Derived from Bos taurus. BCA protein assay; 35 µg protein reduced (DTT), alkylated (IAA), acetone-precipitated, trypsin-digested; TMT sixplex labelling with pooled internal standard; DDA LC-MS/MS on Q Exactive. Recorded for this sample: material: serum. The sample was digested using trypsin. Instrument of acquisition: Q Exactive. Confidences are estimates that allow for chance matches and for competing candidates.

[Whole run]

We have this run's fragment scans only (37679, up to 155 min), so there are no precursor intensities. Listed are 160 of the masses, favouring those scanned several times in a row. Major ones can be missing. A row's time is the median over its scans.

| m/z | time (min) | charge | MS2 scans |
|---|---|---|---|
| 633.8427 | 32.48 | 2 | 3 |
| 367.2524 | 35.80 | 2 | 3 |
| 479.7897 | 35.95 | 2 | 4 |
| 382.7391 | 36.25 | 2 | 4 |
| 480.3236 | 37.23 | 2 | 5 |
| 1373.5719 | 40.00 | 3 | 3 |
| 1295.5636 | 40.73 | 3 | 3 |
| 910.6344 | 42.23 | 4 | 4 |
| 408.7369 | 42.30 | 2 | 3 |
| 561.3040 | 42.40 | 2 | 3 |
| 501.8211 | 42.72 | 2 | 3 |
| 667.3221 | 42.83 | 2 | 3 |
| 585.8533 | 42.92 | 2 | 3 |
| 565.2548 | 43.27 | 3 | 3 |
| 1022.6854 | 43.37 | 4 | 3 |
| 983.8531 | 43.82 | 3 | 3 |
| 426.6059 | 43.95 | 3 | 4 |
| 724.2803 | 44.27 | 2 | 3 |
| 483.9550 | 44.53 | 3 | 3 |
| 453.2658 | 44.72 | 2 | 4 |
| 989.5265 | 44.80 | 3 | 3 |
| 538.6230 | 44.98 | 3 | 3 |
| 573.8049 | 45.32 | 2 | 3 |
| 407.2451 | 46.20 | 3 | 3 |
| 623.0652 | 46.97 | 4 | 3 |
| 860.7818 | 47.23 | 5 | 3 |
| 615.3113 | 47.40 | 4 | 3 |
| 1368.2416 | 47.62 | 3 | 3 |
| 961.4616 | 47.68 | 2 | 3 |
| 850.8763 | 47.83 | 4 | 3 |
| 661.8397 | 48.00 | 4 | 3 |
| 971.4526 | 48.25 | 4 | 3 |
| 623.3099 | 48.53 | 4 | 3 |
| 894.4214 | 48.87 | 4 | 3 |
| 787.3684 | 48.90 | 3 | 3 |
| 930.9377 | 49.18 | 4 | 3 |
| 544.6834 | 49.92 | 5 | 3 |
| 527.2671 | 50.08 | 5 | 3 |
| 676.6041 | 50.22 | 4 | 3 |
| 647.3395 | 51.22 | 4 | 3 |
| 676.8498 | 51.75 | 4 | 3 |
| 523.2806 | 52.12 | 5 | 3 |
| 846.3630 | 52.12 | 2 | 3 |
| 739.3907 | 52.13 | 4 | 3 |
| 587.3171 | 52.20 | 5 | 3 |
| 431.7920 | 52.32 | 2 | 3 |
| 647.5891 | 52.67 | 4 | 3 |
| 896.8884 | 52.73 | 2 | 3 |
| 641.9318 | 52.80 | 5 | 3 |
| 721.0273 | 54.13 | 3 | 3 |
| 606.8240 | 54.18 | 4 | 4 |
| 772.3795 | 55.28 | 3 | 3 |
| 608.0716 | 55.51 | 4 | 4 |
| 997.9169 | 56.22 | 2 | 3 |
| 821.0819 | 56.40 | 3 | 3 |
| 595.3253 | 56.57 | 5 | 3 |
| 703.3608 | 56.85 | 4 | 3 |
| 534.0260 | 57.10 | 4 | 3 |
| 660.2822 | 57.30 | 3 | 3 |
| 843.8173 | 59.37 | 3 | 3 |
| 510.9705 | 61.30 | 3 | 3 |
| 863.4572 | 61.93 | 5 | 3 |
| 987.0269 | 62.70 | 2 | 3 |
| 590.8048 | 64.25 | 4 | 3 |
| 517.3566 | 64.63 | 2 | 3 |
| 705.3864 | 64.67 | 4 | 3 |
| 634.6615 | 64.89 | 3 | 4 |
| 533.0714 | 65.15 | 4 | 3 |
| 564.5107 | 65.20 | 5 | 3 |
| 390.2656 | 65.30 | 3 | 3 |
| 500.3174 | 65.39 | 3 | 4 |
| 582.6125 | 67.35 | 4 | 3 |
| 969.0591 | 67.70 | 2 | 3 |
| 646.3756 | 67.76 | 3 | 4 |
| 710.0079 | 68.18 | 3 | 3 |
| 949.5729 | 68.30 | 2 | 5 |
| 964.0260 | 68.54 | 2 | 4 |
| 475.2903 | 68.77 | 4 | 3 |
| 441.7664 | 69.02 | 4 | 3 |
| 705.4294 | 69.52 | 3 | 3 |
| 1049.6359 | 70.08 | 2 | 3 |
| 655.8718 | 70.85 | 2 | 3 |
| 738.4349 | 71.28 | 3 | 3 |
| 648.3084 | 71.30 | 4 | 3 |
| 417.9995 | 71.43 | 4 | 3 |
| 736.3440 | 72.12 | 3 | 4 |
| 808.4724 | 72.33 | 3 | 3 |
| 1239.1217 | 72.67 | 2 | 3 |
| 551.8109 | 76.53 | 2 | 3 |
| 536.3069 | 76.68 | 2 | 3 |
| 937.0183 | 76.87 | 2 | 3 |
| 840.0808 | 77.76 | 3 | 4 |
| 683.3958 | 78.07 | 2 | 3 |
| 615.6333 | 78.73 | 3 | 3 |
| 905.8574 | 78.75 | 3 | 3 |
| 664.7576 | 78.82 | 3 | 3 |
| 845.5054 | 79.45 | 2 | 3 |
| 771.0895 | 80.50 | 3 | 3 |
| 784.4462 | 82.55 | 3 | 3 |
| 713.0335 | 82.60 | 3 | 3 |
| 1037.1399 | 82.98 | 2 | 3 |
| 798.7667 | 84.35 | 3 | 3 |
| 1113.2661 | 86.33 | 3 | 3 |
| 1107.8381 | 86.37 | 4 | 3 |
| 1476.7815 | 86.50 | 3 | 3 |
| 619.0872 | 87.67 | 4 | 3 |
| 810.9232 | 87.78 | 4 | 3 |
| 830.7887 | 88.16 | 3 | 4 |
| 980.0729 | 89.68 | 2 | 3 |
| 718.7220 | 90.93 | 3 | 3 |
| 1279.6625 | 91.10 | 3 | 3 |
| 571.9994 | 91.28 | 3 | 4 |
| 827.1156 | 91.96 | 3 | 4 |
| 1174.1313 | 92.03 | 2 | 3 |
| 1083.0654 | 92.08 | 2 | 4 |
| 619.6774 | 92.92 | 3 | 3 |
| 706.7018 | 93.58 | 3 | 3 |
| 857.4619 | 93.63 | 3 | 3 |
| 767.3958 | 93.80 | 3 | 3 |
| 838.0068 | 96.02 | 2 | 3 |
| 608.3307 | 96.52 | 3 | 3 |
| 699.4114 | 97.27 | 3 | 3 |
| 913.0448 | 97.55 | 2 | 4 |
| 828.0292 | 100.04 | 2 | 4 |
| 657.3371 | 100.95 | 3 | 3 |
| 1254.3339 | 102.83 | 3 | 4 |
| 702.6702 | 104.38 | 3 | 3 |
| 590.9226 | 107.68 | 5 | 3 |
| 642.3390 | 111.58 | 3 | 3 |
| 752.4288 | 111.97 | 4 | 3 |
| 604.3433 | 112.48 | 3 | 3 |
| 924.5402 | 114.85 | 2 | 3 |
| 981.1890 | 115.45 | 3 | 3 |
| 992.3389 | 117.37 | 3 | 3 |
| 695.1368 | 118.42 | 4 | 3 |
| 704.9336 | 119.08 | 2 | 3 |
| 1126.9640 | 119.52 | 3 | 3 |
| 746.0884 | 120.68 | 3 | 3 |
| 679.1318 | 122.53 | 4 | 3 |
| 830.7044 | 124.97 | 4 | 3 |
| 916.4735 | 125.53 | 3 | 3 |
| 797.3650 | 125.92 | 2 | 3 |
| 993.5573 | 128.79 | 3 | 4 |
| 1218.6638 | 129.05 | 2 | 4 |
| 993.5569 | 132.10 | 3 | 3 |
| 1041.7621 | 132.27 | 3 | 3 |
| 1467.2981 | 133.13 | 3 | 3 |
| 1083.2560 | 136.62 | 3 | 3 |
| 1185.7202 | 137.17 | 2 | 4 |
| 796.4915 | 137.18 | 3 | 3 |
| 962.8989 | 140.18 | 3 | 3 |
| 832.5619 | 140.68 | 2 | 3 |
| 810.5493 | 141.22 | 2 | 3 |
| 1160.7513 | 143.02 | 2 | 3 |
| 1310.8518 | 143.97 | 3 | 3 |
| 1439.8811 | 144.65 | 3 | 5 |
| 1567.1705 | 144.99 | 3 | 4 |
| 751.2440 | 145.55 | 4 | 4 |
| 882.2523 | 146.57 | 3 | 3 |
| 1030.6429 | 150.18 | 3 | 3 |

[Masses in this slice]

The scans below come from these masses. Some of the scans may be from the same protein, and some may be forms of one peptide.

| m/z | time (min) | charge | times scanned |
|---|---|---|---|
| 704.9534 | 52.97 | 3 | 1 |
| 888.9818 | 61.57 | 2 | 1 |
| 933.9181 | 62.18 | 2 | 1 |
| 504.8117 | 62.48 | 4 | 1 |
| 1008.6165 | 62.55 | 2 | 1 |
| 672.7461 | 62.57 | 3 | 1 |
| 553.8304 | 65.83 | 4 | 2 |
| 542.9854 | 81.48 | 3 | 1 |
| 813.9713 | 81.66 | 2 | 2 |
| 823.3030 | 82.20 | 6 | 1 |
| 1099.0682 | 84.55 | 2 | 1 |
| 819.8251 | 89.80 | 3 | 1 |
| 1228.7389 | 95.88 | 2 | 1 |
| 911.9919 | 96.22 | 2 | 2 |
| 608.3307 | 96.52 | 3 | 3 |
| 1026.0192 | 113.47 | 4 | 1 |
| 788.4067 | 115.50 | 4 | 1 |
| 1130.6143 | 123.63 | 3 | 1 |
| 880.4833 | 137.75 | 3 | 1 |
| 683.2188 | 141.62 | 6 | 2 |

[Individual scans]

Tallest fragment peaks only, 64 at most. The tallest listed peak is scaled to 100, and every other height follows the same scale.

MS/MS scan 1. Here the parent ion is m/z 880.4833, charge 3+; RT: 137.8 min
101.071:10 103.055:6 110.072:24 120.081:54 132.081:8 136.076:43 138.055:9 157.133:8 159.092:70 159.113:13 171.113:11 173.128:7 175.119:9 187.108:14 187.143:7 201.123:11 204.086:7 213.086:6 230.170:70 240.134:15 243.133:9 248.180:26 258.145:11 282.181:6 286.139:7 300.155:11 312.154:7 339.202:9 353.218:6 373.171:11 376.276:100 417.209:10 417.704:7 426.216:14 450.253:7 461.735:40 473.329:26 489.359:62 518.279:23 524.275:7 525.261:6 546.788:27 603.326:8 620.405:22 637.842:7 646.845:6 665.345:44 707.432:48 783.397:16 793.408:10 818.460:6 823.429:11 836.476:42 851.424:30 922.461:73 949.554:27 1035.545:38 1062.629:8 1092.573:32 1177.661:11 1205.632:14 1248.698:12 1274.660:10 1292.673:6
Call: [+229.1629]-GYTNWAIGLSVADLIESMLK[+229.1629]
P(correct): 90%
Marked peaks:
376.276 y(1)+
489.359 y(2)+
620.405 y(3)+
707.432 y(4)+
836.476 y(5)+
949.554 y(6)+
1062.629 y(7)+
1177.661 y(8)+
1248.698 y(9)+
450.253 b(2)+
665.345 b(4)+
851.424 b(5)+
922.461 b(6)+
1035.545 b(7)+
1092.573 b(8)+
1205.632 b(9)+
1292.673 b(10)+
818.460 y(5)-H2O+
1274.660 b(10)-H2O+
823.429 a(5)+
159.113 internal SV-CO
171.113 internal IG
173.128 internal LS-CO
187.108 internal SV
201.123 internal LS
240.134 internal GLS-H2O
243.133 internal IE
258.145 internal GLS
286.139 internal VAD
300.155 internal ADL
373.171 internal SVAD
136.076 Imm-Y
159.092 Imm-W
230.170 cleaved tag

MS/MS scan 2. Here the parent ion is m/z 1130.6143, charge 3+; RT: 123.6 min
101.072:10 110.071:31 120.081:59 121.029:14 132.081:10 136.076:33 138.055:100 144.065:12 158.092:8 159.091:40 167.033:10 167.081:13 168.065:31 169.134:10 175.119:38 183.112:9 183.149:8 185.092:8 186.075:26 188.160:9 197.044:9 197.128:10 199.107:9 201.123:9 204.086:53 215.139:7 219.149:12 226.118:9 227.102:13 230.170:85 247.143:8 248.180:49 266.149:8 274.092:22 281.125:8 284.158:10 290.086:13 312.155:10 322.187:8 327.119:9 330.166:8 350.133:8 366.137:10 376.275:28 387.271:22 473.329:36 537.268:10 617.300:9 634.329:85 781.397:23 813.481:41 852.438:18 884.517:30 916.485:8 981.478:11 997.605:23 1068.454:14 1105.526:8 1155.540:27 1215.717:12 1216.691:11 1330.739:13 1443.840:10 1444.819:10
Call: VFSDWLESVK[+229.1629]ENPSVIDFALAPITDLVR
P(correct): 90%
Marked peaks:
175.119 y(1)+
387.271 y(3)+
813.481 y(7)+
884.517 y(8)+
997.605 y(9)+
1215.717 y(11)+
1330.739 y(12)+
247.143 b(2)+
158.092 y(1)-NH3+
219.149 a(2)+
266.149 internal PSV-H2O
284.158 internal PSV
312.155 internal LES-H2O
330.166 internal LES
350.133 internal FSD
120.081 Imm-F
159.091 Imm-W
230.170 cleaved tag

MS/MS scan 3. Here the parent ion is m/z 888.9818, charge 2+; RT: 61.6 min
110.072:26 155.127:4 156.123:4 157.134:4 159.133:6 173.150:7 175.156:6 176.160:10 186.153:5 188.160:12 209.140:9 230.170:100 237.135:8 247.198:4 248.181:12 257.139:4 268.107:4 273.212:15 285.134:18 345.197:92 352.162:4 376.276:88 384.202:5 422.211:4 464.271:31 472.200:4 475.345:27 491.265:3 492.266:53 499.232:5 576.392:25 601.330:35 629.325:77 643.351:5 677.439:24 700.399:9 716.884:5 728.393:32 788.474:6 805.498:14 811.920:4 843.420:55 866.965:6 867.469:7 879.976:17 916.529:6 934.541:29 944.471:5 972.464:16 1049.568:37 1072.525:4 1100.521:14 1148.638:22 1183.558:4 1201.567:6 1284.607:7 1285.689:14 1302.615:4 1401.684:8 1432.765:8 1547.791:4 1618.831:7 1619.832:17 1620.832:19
Call: [+229.1629]-DFHVDEQTTVK[+229.1629]
P(correct): 99%
Marked peaks:
376.276 y(1)+
475.345 y(2)+
576.392 y(3)+
677.439 y(4)+
805.498 y(5)+
934.541 y(6)+
1049.568 y(7)+
1148.638 y(8)+
1285.689 y(9)+
643.351 y(9)++
1432.765 y(10)+
716.884 y(10)++
345.197 b(1)+
492.266 b(2)+
629.325 b(3)+
728.393 b(4)+
843.420 b(5)+
422.211 b(5)++
972.464 b(6)+
1100.521 b(7)+
1201.567 b(8)+
1302.615 b(9)+
1401.684 b(10)+
788.474 y(5)-NH3+
916.529 y(6)-H2O+
1183.558 b(8)-H2O+
1284.607 b(9)-H2O+
464.271 a(2)+
601.330 a(3)+
700.399 a(4)+
944.471 a(6)+
1072.525 a(7)+
879.976 p-H2O++
209.140 internal HV-CO
237.135 internal HV
257.139 internal FH-CO
285.134 internal FH
352.162 internal HVD
384.202 internal FHV
472.200 internal VDEQ
499.232 internal FHVD
110.072 Imm-H
230.170 cleaved tag

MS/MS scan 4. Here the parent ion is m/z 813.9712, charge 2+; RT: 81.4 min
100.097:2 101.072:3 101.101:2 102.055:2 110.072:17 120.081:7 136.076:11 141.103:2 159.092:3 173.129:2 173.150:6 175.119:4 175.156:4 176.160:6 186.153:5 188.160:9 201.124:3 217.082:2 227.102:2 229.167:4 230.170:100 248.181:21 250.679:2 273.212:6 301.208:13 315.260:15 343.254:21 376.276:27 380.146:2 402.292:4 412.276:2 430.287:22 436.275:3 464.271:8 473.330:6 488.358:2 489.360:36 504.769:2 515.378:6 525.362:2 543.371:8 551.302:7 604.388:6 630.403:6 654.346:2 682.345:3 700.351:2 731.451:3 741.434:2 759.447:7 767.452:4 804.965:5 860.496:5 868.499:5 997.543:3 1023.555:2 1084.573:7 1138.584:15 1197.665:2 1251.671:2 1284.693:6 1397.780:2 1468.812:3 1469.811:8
Call: [+229.1629]-LSISETYDLK[+229.1629]
P(correct): 99%
Marked peaks:
376.276 y(1)+
489.360 y(2)+
604.388 y(3)+
767.452 y(4)+
868.499 y(5)+
997.543 y(6)+
1084.573 y(7)+
1197.665 y(8)+
1284.693 y(9)+
343.254 b(1)+
430.287 b(2)+
543.371 b(3)+
630.403 b(4)+
759.447 b(5)+
860.496 b(6)+
1023.555 b(7)+
1138.584 b(8)+
1251.671 b(9)+
412.276 b(2)-H2O+
525.362 b(3)-H2O+
741.434 b(5)-H2O+
315.260 a(1)+
402.292 a(2)+
515.378 a(3)+
731.451 a(5)+
804.965 p-H2O++
173.129 internal SI-CO
201.124 internal SI
217.082 internal SE
380.146 internal TYD
102.055 Imm-E
136.076 Imm-Y
230.170 cleaved tag

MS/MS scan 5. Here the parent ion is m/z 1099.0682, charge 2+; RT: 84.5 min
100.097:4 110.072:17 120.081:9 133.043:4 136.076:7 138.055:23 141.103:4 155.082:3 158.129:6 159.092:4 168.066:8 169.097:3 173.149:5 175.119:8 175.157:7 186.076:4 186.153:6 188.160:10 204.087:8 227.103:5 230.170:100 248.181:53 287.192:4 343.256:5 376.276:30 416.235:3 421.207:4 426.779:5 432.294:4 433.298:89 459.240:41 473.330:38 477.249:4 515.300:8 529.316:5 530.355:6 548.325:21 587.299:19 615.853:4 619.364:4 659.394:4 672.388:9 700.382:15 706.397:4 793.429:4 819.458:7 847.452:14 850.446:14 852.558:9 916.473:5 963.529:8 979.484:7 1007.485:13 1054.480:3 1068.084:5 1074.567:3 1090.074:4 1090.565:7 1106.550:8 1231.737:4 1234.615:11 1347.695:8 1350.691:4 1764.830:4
Call: [+229.1629]-GGDQLFC[+57.0215]VQIGSSAN[+0.9840]GK[+229.1629]
P(correct): 99%
Marked peaks:
376.276 y(1)+
433.298 y(2)+
548.325 y(3)+
619.364 y(4)+
706.397 y(5)+
793.429 y(6)+
850.446 y(7)+
963.529 y(8)+
1350.691 y(11)+
287.192 b(1)+
459.240 b(3)+
587.299 b(4)+
700.382 b(5)+
847.452 b(6)+
1007.485 b(7)+
1106.550 b(8)+
1234.615 b(9)+
1347.695 b(10)+
1764.830 b(15)+
1074.567 y(9)-NH3+
672.388 a(5)+
819.458 a(6)+
979.484 a(7)+
1090.074 p-H2O++
1090.565 p-NH3++
120.081 Imm-F
133.043 Imm-C(cam)
230.170 cleaved tag

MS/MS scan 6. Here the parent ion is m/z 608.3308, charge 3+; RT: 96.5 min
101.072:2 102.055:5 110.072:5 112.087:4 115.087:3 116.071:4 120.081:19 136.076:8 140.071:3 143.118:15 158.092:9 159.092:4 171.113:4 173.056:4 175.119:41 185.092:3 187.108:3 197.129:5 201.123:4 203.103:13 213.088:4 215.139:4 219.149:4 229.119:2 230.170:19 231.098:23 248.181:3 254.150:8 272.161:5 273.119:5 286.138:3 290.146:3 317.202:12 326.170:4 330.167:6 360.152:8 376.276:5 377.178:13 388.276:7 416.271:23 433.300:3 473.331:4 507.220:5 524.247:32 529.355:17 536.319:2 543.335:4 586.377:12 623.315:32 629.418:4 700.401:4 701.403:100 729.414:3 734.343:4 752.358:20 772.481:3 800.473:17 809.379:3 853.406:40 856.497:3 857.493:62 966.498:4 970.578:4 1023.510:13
Call: [+229.1629]-SVLGDVGITEVFSDR
P(correct): 99%
Marked peaks:
175.119 y(1)+
290.146 y(2)+
377.178 y(3)+
524.247 y(4)+
623.315 y(5)+
752.358 y(6)+
853.406 y(7)+
966.498 y(8)+
1023.510 y(9)+
317.202 b(1)+
416.271 b(2)+
529.355 b(3)+
586.377 b(4)+
701.403 b(5)+
800.473 b(6)+
857.493 b(7)+
970.578 b(8)+
158.092 y(1)-NH3+
273.119 y(2)-NH3+
360.152 y(3)-NH3+
507.220 y(4)-NH3+
734.343 y(6)-H2O+
388.276 a(2)+
772.481 a(6)+
143.118 internal LG-CO
171.113 internal LG
173.056 internal GD
197.129 internal IT-H2O
201.123 internal EV-CO
203.103 internal TE-CO
213.088 internal TE-H2O
215.139 internal IT
229.119 internal EV
231.098 internal TE
254.150 internal GIT-H2O
272.161 internal GIT
286.138 internal LGD
330.167 internal TEV
102.055 Imm-E
112.087 Imm-R-NH3
120.081 Imm-F
230.170 cleaved tag

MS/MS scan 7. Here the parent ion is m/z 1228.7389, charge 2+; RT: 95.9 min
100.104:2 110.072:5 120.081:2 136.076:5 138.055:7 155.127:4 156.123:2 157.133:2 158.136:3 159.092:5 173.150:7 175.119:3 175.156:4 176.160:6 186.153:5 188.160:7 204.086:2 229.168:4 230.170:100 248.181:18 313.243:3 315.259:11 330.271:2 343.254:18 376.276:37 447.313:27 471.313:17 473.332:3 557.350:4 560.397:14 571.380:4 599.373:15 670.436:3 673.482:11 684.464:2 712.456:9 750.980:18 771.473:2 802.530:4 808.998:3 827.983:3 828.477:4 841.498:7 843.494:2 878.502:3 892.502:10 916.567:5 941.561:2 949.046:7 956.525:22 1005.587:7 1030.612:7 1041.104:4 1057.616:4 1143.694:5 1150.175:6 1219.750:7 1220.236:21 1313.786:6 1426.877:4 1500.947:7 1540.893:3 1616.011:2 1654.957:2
Call: [+229.1629]-LQQLEDK[+229.1629]LNNELLAK[+229.1629]
P(correct): 99%
Marked peaks:
376.276 y(1)+
447.313 y(2)+
560.397 y(3)+
673.482 y(4)+
802.530 y(5)+
916.567 y(6)+
1030.612 y(7)+
1143.694 y(8)+
1500.947 y(9)+
750.980 y(9)++
1057.616 y(14)++
343.254 b(1)+
471.313 b(2)+
599.373 b(3)+
712.456 b(4)+
841.498 b(5)+
956.525 b(6)+
1313.786 b(7)+
1426.877 b(8)+
1654.957 b(10)+
827.983 b(10)++
892.502 b(11)++
949.046 b(12)++
1005.587 b(13)++
1041.104 b(14)++
315.259 a(1)+
571.380 a(3)+
684.464 a(4)+
1220.236 p-NH3++
230.170 cleaved tag
828.477 b(10)++ isotope

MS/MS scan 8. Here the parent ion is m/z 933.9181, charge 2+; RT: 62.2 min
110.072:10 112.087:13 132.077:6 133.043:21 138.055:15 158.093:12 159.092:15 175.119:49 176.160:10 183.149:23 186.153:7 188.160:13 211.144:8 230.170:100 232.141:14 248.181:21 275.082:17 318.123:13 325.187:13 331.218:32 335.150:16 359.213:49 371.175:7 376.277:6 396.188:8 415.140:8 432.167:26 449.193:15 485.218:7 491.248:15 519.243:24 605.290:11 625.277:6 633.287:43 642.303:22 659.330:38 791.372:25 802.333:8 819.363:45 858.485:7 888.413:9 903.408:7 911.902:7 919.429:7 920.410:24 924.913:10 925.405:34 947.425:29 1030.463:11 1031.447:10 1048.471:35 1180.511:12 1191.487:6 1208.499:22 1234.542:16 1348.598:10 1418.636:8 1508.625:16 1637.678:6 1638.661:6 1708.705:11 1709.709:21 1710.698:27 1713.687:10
Call: [+229.1629]-EC[+57.0215]NWQTC[+57.0215]PINC[+57.0215]R
P(correct): 99%
Marked peaks:
175.119 y(1)+
335.150 y(2)+
449.193 y(3)+
659.330 y(5)+
920.410 y(7)+
1234.542 y(9)+
1348.598 y(10)+
1508.625 y(11)+
359.213 b(1)+
519.243 b(2)+
633.287 b(3)+
819.363 b(4)+
947.425 b(5)+
1048.471 b(6)+
1208.499 b(7)+
1418.636 b(9)+
158.093 y(1)-NH3+
318.123 y(2)-NH3+
432.167 y(3)-NH3+
642.303 y(5)-NH3+
802.333 b(4)-NH3+
1030.463 b(6)-H2O+
1031.447 b(6)-NH3+
1191.487 b(7)-NH3+
331.218 a(1)+
491.248 a(2)+
605.290 a(3)+
791.372 a(4)+
919.429 a(5)+
1180.511 a(7)+
924.913 p-H2O++
925.405 p-NH3++
183.149 internal PI-CO
211.144 internal PI
275.082 internal C[+57.0215]N
325.187 internal PIN
371.175 internal C[+57.0215]PI
485.218 internal C[+57.0215]PIN
112.087 Imm-R-NH3
133.043 Imm-C(cam)
159.092 Imm-W
230.170 cleaved tag

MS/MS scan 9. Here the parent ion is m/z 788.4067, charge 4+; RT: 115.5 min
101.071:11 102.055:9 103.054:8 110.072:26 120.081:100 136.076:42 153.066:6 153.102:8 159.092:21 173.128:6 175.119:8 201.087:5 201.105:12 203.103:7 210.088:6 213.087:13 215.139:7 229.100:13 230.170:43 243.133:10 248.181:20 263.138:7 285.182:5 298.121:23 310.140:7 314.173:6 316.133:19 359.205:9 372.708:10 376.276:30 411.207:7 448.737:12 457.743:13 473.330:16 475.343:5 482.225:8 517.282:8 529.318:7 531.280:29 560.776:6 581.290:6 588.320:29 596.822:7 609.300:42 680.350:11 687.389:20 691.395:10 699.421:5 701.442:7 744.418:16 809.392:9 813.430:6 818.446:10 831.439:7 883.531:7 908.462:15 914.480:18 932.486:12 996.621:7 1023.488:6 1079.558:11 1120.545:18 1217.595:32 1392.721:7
Call: [+229.1629]-GTEAVGSTFLEAIPMSLPPDVEFNRPF
P(correct): 99%
Marked peaks:
263.138 y(2)+
680.350 y(5)+
809.392 y(6)+
908.462 y(7)+
1023.488 y(8)+
1120.545 y(9)+
560.776 y(9)++
1217.595 y(10)+
609.300 y(10)++
517.282 b(3)+
588.320 b(4)+
687.389 b(5)+
831.439 b(7)+
932.486 b(8)+
1079.558 b(9)+
1392.721 b(12)+
813.430 b(7)-H2O+
914.480 b(8)-H2O+
201.087 internal EA
201.105 internal PM-CO
213.087 internal PD
215.139 internal LE-CO
229.100 internal PM
243.133 internal LE
298.121 internal PMS-H2O
310.140 internal PPD
314.173 internal LEA
316.133 internal PMS
102.055 Imm-E
120.081 Imm-F
230.170 cleaved tag

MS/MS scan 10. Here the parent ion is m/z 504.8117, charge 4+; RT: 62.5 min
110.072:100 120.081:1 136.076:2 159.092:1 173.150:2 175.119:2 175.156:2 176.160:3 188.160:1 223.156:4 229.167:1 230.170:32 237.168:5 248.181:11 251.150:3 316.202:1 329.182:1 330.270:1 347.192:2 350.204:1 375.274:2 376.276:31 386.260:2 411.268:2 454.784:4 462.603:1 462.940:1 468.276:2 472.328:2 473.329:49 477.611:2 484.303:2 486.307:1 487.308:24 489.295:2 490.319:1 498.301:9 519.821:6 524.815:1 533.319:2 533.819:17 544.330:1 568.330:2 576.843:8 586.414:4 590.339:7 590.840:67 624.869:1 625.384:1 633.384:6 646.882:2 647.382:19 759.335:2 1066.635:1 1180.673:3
Call: [+229.1629]-K[+229.1629]YASSANLHLPK[+229.1629]
P(correct): 99%
Marked peaks:
376.276 y(1)+
473.329 y(2)+
237.168 y(2)++
586.414 y(3)+
411.268 b(3)++
454.784 b(4)++
498.301 b(5)++
1066.635 b(6)+
533.819 b(6)++
1180.673 b(7)+
590.840 b(7)++
647.382 b(8)++
477.611 b(9)+++
624.869 y(10)-H2O++
489.295 b(5)-H2O++
524.815 b(6)-H2O++
223.156 internal LH-CO
251.150 internal LH
110.072 Imm-H
136.076 Imm-Y
230.170 cleaved tag

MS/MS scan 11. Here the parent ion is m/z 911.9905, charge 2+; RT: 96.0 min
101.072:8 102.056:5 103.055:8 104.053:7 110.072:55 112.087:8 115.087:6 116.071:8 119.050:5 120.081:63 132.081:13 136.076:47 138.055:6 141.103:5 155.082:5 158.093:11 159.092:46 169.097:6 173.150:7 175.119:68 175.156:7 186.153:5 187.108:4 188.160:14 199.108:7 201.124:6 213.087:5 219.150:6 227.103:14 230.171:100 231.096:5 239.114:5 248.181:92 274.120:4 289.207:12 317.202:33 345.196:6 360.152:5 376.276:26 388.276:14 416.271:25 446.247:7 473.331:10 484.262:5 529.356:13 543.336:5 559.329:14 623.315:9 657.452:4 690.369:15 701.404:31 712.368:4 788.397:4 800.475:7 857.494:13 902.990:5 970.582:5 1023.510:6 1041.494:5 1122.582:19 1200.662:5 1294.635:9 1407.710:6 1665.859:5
Same neutral mass as scan 6, at another charge. Recurring here: scan 6's b(3)+, b(5)+, b(6)+, b(7)+, b(8)+, y(1)+, y(5)+ and y(9)+.
Call: [+229.1629]-SVLGDVGITEVFSDR
P(correct): 99%
Marked peaks:
175.119 y(1)+
623.315 y(5)+
1023.510 y(9)+
1122.582 y(10)+
1294.635 y(12)+
1407.710 y(13)+
317.202 b(1)+
416.271 b(2)+
529.356 b(3)+
701.404 b(5)+
800.475 b(6)+
857.494 b(7)+
970.582 b(8)+
1200.662 b(10)+
158.093 y(1)-NH3+
360.152 y(3)-NH3+
289.207 a(1)+
388.276 a(2)+
902.990 p-H2O++
102.056 Imm-E
112.087 Imm-R-NH3
120.081 Imm-F
230.171 cleaved tag

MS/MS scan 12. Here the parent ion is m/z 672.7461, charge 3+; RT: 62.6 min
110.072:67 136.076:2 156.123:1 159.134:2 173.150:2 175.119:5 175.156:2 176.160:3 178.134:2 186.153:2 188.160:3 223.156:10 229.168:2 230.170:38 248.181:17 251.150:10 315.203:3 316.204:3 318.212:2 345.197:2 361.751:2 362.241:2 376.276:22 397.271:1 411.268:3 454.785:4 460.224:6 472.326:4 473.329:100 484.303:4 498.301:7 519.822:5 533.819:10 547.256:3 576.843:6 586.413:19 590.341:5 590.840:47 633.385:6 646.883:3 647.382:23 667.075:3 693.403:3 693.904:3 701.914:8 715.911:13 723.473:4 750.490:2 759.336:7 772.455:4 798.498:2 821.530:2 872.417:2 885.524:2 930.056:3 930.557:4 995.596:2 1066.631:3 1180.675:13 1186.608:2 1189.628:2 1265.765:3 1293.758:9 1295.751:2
Same neutral mass as scan 10, in a different charge state and at about the same time. Recurring here: scan 10's b(6)+, b(6)++, b(7)+, b(7)++, b(8)++, y(1)+, y(2)+ and y(3)+.
Call: [+229.1629]-K[+229.1629]YASSANLHLPK[+229.1629]
P(correct): 99%
Marked peaks:
376.276 y(1)+
473.329 y(2)+
586.413 y(3)+
723.473 y(4)+
362.241 y(4)++
750.490 b(2)+
821.530 b(3)+
411.268 b(3)++
454.785 b(4)++
995.596 b(5)+
498.301 b(5)++
1066.631 b(6)+
533.819 b(6)++
1180.675 b(7)+
590.840 b(7)++
1293.758 b(8)+
647.382 b(8)++
715.911 b(9)++
772.455 b(10)++
1265.765 a(8)+
667.075 p-NH3+++
223.156 internal LH-CO
251.150 internal LH
110.072 Imm-H
136.076 Imm-Y
230.170 cleaved tag
Apparently also in the isolation window: [+229.1629]-DDSPDLPK[+229.1629], 2+, precursor 672.87. Ions: b(2)+ 460.224, b(3)+ 547.256, b(5)+ 759.336, y(5)+ 798.498, b(6)+ 872.417, y(6)+ 885.524

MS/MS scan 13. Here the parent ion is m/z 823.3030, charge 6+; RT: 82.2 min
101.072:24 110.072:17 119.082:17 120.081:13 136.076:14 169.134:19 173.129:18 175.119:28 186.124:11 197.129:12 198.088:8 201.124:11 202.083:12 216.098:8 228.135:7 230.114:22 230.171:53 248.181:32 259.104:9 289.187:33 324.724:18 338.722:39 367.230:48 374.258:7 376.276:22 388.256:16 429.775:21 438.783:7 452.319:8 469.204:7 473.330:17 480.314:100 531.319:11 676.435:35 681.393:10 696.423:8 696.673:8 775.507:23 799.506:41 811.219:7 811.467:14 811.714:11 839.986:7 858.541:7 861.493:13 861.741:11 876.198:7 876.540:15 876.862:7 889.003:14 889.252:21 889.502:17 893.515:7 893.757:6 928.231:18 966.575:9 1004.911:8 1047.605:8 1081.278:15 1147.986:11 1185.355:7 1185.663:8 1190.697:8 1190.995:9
Call: [+229.1629]-IHPVSTM[+15.9949]VK[+229.1629]GMYGIENEVFLSLPC[+57.0215]ILNARGLTSVINQK[+229.1629] at M+2
P(correct): 25%
Alternatives: [+229.1629]-IHPVSTMVK[+229.1629]GM[+15.9949]YGIENEVFLSLPC[+57.0215]ILNARGLTSVINQK[+229.1629] at M+2 (20%)
Marked peaks (top candidate):
376.276 y(1)+
480.314 b(2)+
289.187 b(3)++
676.435 b(4)+
338.722 b(4)++
452.319 a(2)+
101.072 Imm-Q
110.072 Imm-H
120.081 Imm-F
136.076 Imm-Y
230.171 cleaved tag

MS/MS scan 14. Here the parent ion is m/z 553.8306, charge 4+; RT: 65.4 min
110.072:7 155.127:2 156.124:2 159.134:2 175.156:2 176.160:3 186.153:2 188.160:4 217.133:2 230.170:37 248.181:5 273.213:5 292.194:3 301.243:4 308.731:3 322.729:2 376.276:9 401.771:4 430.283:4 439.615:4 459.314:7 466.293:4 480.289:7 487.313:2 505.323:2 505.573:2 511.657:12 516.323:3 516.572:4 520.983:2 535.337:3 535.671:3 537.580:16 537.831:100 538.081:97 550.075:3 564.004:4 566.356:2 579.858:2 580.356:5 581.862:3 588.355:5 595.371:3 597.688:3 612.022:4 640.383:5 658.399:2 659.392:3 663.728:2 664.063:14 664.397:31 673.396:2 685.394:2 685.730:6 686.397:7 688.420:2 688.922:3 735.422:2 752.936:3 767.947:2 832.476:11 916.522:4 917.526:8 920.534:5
Call: [+229.1629]-GK[+229.1629]WEK[+229.1629]PFEM[+15.9949]K[+229.1629]
P(correct): 90%
Marked peaks:
376.276 y(1)+
322.729 b(2)++
480.289 b(4)++
439.615 b(5)+++
520.983 b(7)+++
564.004 b(8)+++
459.314 y(2)-CH4SO+
588.355 y(3)-CH4SO+
735.422 y(4)-CH4SO+
832.476 y(5)-CH4SO+
537.831 p-CH4SO++++
230.170 cleaved tag
538.081 p-CH4SO++++ isotope

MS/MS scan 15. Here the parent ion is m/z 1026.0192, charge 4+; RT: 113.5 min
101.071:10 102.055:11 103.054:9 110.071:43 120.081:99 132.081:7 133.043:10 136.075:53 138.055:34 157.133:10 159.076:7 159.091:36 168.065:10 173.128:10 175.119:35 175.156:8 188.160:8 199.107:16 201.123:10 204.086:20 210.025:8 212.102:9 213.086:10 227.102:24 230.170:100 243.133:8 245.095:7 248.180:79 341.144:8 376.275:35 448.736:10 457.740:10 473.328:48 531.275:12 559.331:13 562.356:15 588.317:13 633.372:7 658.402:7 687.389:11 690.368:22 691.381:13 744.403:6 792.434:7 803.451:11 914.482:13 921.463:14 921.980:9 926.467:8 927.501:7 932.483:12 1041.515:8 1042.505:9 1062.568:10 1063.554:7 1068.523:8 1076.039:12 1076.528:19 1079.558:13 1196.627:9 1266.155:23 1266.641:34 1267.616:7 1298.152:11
Call: [+229.1629]-GTEAVGSTFLEAIPM[+15.9949]SLPPDVEFNRPFLC[+57.0215]ILYDR at M+1
P(correct): 45%
Alternatives: [+229.1629]-GTEAVGSTFLEAIPM[+15.9949]SLPPDVEFN[+0.9840]RPFLC[+57.0215]ILYDR (10%)
Marked peaks (top candidate):
175.119 y(1)+
1196.627 y(9)+
921.463 y(14)++
1076.039 y(17)++
1298.152 y(21)++
588.317 b(4)+
687.389 b(5)+
744.403 b(6)+
932.483 b(8)+
1079.558 b(9)+
914.482 b(8)-H2O+
102.055 Imm-E
120.081 Imm-F
133.043 Imm-C(cam)
136.075 Imm-Y
230.170 cleaved tag

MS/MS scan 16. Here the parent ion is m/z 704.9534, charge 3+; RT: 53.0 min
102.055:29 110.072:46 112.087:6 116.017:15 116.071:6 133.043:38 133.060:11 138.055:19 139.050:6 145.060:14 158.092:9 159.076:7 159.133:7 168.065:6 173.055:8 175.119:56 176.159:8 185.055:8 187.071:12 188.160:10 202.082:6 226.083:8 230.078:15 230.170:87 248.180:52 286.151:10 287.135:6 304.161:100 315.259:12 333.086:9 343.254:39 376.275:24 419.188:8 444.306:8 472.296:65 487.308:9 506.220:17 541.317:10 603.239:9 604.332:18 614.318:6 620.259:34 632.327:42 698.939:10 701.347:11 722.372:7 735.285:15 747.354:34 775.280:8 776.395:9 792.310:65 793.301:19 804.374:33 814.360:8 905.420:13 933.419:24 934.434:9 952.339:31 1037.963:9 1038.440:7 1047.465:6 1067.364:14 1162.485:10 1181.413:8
Call: [+229.1629]-LEC[+57.0215]NGENDC[+57.0215]GDNSDER
P(correct): 99%
Marked peaks:
175.119 y(1)+
304.161 y(2)+
419.188 y(3)+
506.220 y(4)+
620.259 y(5)+
735.285 y(6)+
792.310 y(7)+
952.339 y(8)+
1067.364 y(9)+
1181.413 y(10)+
343.254 b(1)+
472.296 b(2)+
632.327 b(3)+
158.092 y(1)-NH3+
286.151 y(2)-H2O+
287.135 y(2)-NH3+
603.239 y(5)-NH3+
775.280 y(7)-NH3+
614.318 b(3)-H2O+
315.259 a(1)+
444.306 a(2)+
604.332 a(3)+
145.060 internal GD-CO
159.076 internal GE-CO
173.055 internal GD
187.071 internal GE
202.082 internal NS
230.078 internal ND
333.086 internal DC[+57.0215]G
102.055 Imm-E
112.087 Imm-R-NH3
133.043 Imm-C(cam)
230.170 cleaved tag

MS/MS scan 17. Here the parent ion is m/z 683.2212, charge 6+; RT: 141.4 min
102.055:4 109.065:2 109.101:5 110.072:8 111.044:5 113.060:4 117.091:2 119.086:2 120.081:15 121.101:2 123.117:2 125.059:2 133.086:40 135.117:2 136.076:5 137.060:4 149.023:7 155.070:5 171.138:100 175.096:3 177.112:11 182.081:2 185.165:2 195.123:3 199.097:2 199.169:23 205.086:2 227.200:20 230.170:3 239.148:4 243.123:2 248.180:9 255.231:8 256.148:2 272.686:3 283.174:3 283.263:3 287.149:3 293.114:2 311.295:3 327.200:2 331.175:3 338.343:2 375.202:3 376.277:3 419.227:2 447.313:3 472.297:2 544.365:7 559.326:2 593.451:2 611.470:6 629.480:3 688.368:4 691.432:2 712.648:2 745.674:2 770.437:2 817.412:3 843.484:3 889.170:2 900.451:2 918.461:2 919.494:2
Call: no confident match

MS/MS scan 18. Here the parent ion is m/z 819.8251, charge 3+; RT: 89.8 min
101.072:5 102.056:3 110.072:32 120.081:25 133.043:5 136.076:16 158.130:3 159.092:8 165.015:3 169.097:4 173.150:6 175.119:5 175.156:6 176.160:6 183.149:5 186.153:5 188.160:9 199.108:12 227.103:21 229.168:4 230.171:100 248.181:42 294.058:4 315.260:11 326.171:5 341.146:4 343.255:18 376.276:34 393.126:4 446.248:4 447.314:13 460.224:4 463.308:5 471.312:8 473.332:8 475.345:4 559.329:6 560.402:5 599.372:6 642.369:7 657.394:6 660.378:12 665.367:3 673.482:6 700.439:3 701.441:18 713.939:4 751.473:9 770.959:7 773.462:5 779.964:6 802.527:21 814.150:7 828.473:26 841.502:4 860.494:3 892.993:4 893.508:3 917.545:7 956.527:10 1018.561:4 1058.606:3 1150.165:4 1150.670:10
Relative to scan 7, this peptide measures about 0.99 Da heavier. Recurring here: scan 7's b(3)+, b(5)+, b(6)+, y(1)+, y(2)+, y(3)+, y(4)+ and y(5)+. Moved by the same mass, divided by the ion's charge: scan 7's b(10)++ to 828.473, b(11)++ to 892.993, y(6)+ to 917.545, y(9)++ to 751.473.
Call: [+229.1629]-LQQLEDK[+229.1629]LNN[+0.9840]ELLAK[+229.1629]
P(correct): 99%
Marked peaks:
376.276 y(1)+
447.314 y(2)+
560.402 y(3)+
673.482 y(4)+
802.527 y(5)+
917.545 y(6)+
751.473 y(9)++
343.255 b(1)+
471.312 b(2)+
599.372 b(3)+
841.502 b(5)+
956.527 b(6)+
657.394 b(7)++
713.939 b(8)++
770.959 b(9)++
828.473 b(10)++
892.993 b(11)++
315.260 a(1)+
814.150 p-NH3+++
101.072 Imm-Q
102.056 Imm-E
230.171 cleaved tag

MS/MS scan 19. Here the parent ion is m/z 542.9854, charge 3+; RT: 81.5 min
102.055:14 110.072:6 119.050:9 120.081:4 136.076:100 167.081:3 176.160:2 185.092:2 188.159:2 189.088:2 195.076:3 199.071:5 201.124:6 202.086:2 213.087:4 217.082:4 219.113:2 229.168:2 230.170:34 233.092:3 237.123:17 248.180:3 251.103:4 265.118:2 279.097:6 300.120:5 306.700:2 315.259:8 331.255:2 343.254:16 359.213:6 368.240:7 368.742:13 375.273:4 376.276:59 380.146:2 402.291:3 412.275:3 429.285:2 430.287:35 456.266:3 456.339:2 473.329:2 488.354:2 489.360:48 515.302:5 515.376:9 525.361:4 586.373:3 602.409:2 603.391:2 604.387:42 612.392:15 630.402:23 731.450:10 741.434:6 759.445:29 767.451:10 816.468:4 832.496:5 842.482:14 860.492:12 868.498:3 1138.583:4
Same neutral mass as scan 4, at another charge and at about the same time. Recurring here: that scan's b(5)+, b(6)+, b(8)+, y(1)+, y(2)+, y(3)+, y(4)+ and y(5)+.
Call: [+229.1629]-LSISETYDLK[+229.1629]
P(correct): 99%
Marked peaks:
376.276 y(1)+
489.360 y(2)+
604.387 y(3)+
767.451 y(4)+
868.498 y(5)+
343.254 b(1)+
430.287 b(2)+
630.402 b(4)+
759.445 b(5)+
860.492 b(6)+
1138.583 b(8)+
586.373 y(3)-H2O+
412.275 b(2)-H2O+
525.361 b(3)-H2O+
612.392 b(4)-H2O+
741.434 b(5)-H2O+
842.482 b(6)-H2O+
315.259 a(1)+
402.291 a(2)+
515.376 a(3)+
602.409 a(4)+
731.450 a(5)+
832.496 a(6)+
189.088 internal SE-CO
199.071 internal SE-H2O
201.124 internal SI
217.082 internal SE
237.123 internal TY-CO
251.103 internal YD-CO
265.118 internal TY
279.097 internal YD
380.146 internal TYD
102.055 Imm-E
136.076 Imm-Y
230.170 cleaved tag

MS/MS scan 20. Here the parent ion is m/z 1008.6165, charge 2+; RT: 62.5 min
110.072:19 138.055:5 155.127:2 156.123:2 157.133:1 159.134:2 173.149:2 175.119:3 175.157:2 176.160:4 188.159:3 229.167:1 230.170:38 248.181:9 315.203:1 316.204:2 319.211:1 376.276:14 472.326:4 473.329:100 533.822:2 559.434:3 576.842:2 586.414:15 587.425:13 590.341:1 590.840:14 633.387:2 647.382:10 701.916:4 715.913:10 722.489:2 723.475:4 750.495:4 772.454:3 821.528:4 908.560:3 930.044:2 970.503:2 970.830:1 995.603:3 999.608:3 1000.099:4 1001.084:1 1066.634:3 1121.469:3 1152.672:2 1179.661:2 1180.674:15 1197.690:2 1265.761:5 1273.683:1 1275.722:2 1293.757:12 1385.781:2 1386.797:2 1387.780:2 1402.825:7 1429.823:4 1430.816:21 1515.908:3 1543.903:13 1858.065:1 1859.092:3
The same neutral mass as scan 10, in a different charge state and at about the same time. The peaks in common include that scan's b(6)+, b(6)++, b(7)+, b(7)++, b(8)++, y(1)+, y(2)+ and y(3)+.
Call: [+229.1629]-K[+229.1629]YASSANLHLPK[+229.1629]
P(correct): 99%
Marked peaks:
376.276 y(1)+
473.329 y(2)+
586.414 y(3)+
723.475 y(4)+
587.425 b(1)+
750.495 b(2)+
821.528 b(3)+
908.560 b(4)+
995.603 b(5)+
1066.634 b(6)+
533.822 b(6)++
1180.674 b(7)+
590.840 b(7)++
1293.757 b(8)+
647.382 b(8)++
1430.816 b(9)+
715.913 b(9)++
1543.903 b(10)+
772.454 b(10)++
559.434 a(1)+
1152.672 a(7)+
1265.761 a(8)+
1402.825 a(9)+
1515.908 a(10)+
999.608 p-H2O++
1000.099 p-NH3++
110.072 Imm-H
230.170 cleaved tag

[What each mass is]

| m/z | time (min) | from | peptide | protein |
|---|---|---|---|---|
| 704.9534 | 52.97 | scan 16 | [+229.1629]-LEC[+57.0215]NGENDC[+57.0215]GDNSDER | C6 |
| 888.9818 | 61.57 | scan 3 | [+229.1629]-DFHVDEQTTVK[+229.1629] | SERPINA1 |
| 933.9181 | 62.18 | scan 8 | [+229.1629]-EC[+57.0215]NWQTC[+57.0215]PINC[+57.0215]R | C6 |
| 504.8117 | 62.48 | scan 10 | [+229.1629]-K[+229.1629]YASSANLHLPK[+229.1629] | SERPINA1 |
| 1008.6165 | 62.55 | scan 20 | [+229.1629]-K[+229.1629]YASSANLHLPK[+229.1629] | SERPINA1 |
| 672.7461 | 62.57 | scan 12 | [+229.1629]-K[+229.1629]YASSANLHLPK[+229.1629] | SERPINA1 |
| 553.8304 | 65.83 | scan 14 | [+229.1629]-GK[+229.1629]WEK[+229.1629]PFEM[+15.9949]K[+229.1629] | SERPINA1 |
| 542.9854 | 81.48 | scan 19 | [+229.1629]-LSISETYDLK[+229.1629] | SERPINA1 |
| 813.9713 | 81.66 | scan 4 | [+229.1629]-LSISETYDLK[+229.1629] | SERPINA1 |
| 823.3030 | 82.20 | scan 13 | [+229.1629]-IHPVSTM[+15.9949]VK[+229.1629]GMYGIENEVFLSLPC[+57.0215]ILNARGLTSVINQK[+229.1629] at M+2 (only a guess) | LDHB, if the peptide is right |
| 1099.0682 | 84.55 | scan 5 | [+229.1629]-GGDQLFC[+57.0215]VQIGSSAN[+0.9840]GK[+229.1629] | C6 |
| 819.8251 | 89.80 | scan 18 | [+229.1629]-LQQLEDK[+229.1629]LNN[+0.9840]ELLAK[+229.1629] | SERPINA1 |
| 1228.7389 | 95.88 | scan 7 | [+229.1629]-LQQLEDK[+229.1629]LNNELLAK[+229.1629] | SERPINA1 |
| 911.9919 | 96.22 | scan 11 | [+229.1629]-SVLGDVGITEVFSDR | SERPINA1 |
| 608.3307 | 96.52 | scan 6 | [+229.1629]-SVLGDVGITEVFSDR | SERPINA1 |
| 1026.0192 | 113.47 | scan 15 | [+229.1629]-GTEAVGSTFLEAIPM[+15.9949]SLPPDVEFNRPFLC[+57.0215]ILYDR at M+1 (only a guess) | SERPINA1, if the peptide is right |
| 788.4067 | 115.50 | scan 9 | [+229.1629]-GTEAVGSTFLEAIPMSLPPDVEFNRPF | SERPINA1 |
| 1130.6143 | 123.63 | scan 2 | VFSDWLESVK[+229.1629]ENPSVIDFALAPITDLVR | C6 |
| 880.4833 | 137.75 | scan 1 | [+229.1629]-GYTNWAIGLSVADLIESMLK[+229.1629] | LDHB |
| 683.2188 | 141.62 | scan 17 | unknown | - |

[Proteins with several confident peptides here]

- Scans 2, 5, 8 and 16: 4 peptides of Complement component C6 (C6, Q29RU4). These scans cover residues 72-83, 156-171, 468-495 and 891-907 of its 932 residues.
- Scans 3, 4, 6, 7, 9, 10, 11, 12, 14, 18, 19 and 20: 7 peptides of Alpha-1-antiproteinase (SERPINA1, P34955). These scans cover residues 214-223, 229-239, 282-296, 301-337 and 366-392 of its 416 residues. Scan 15 may belong here too.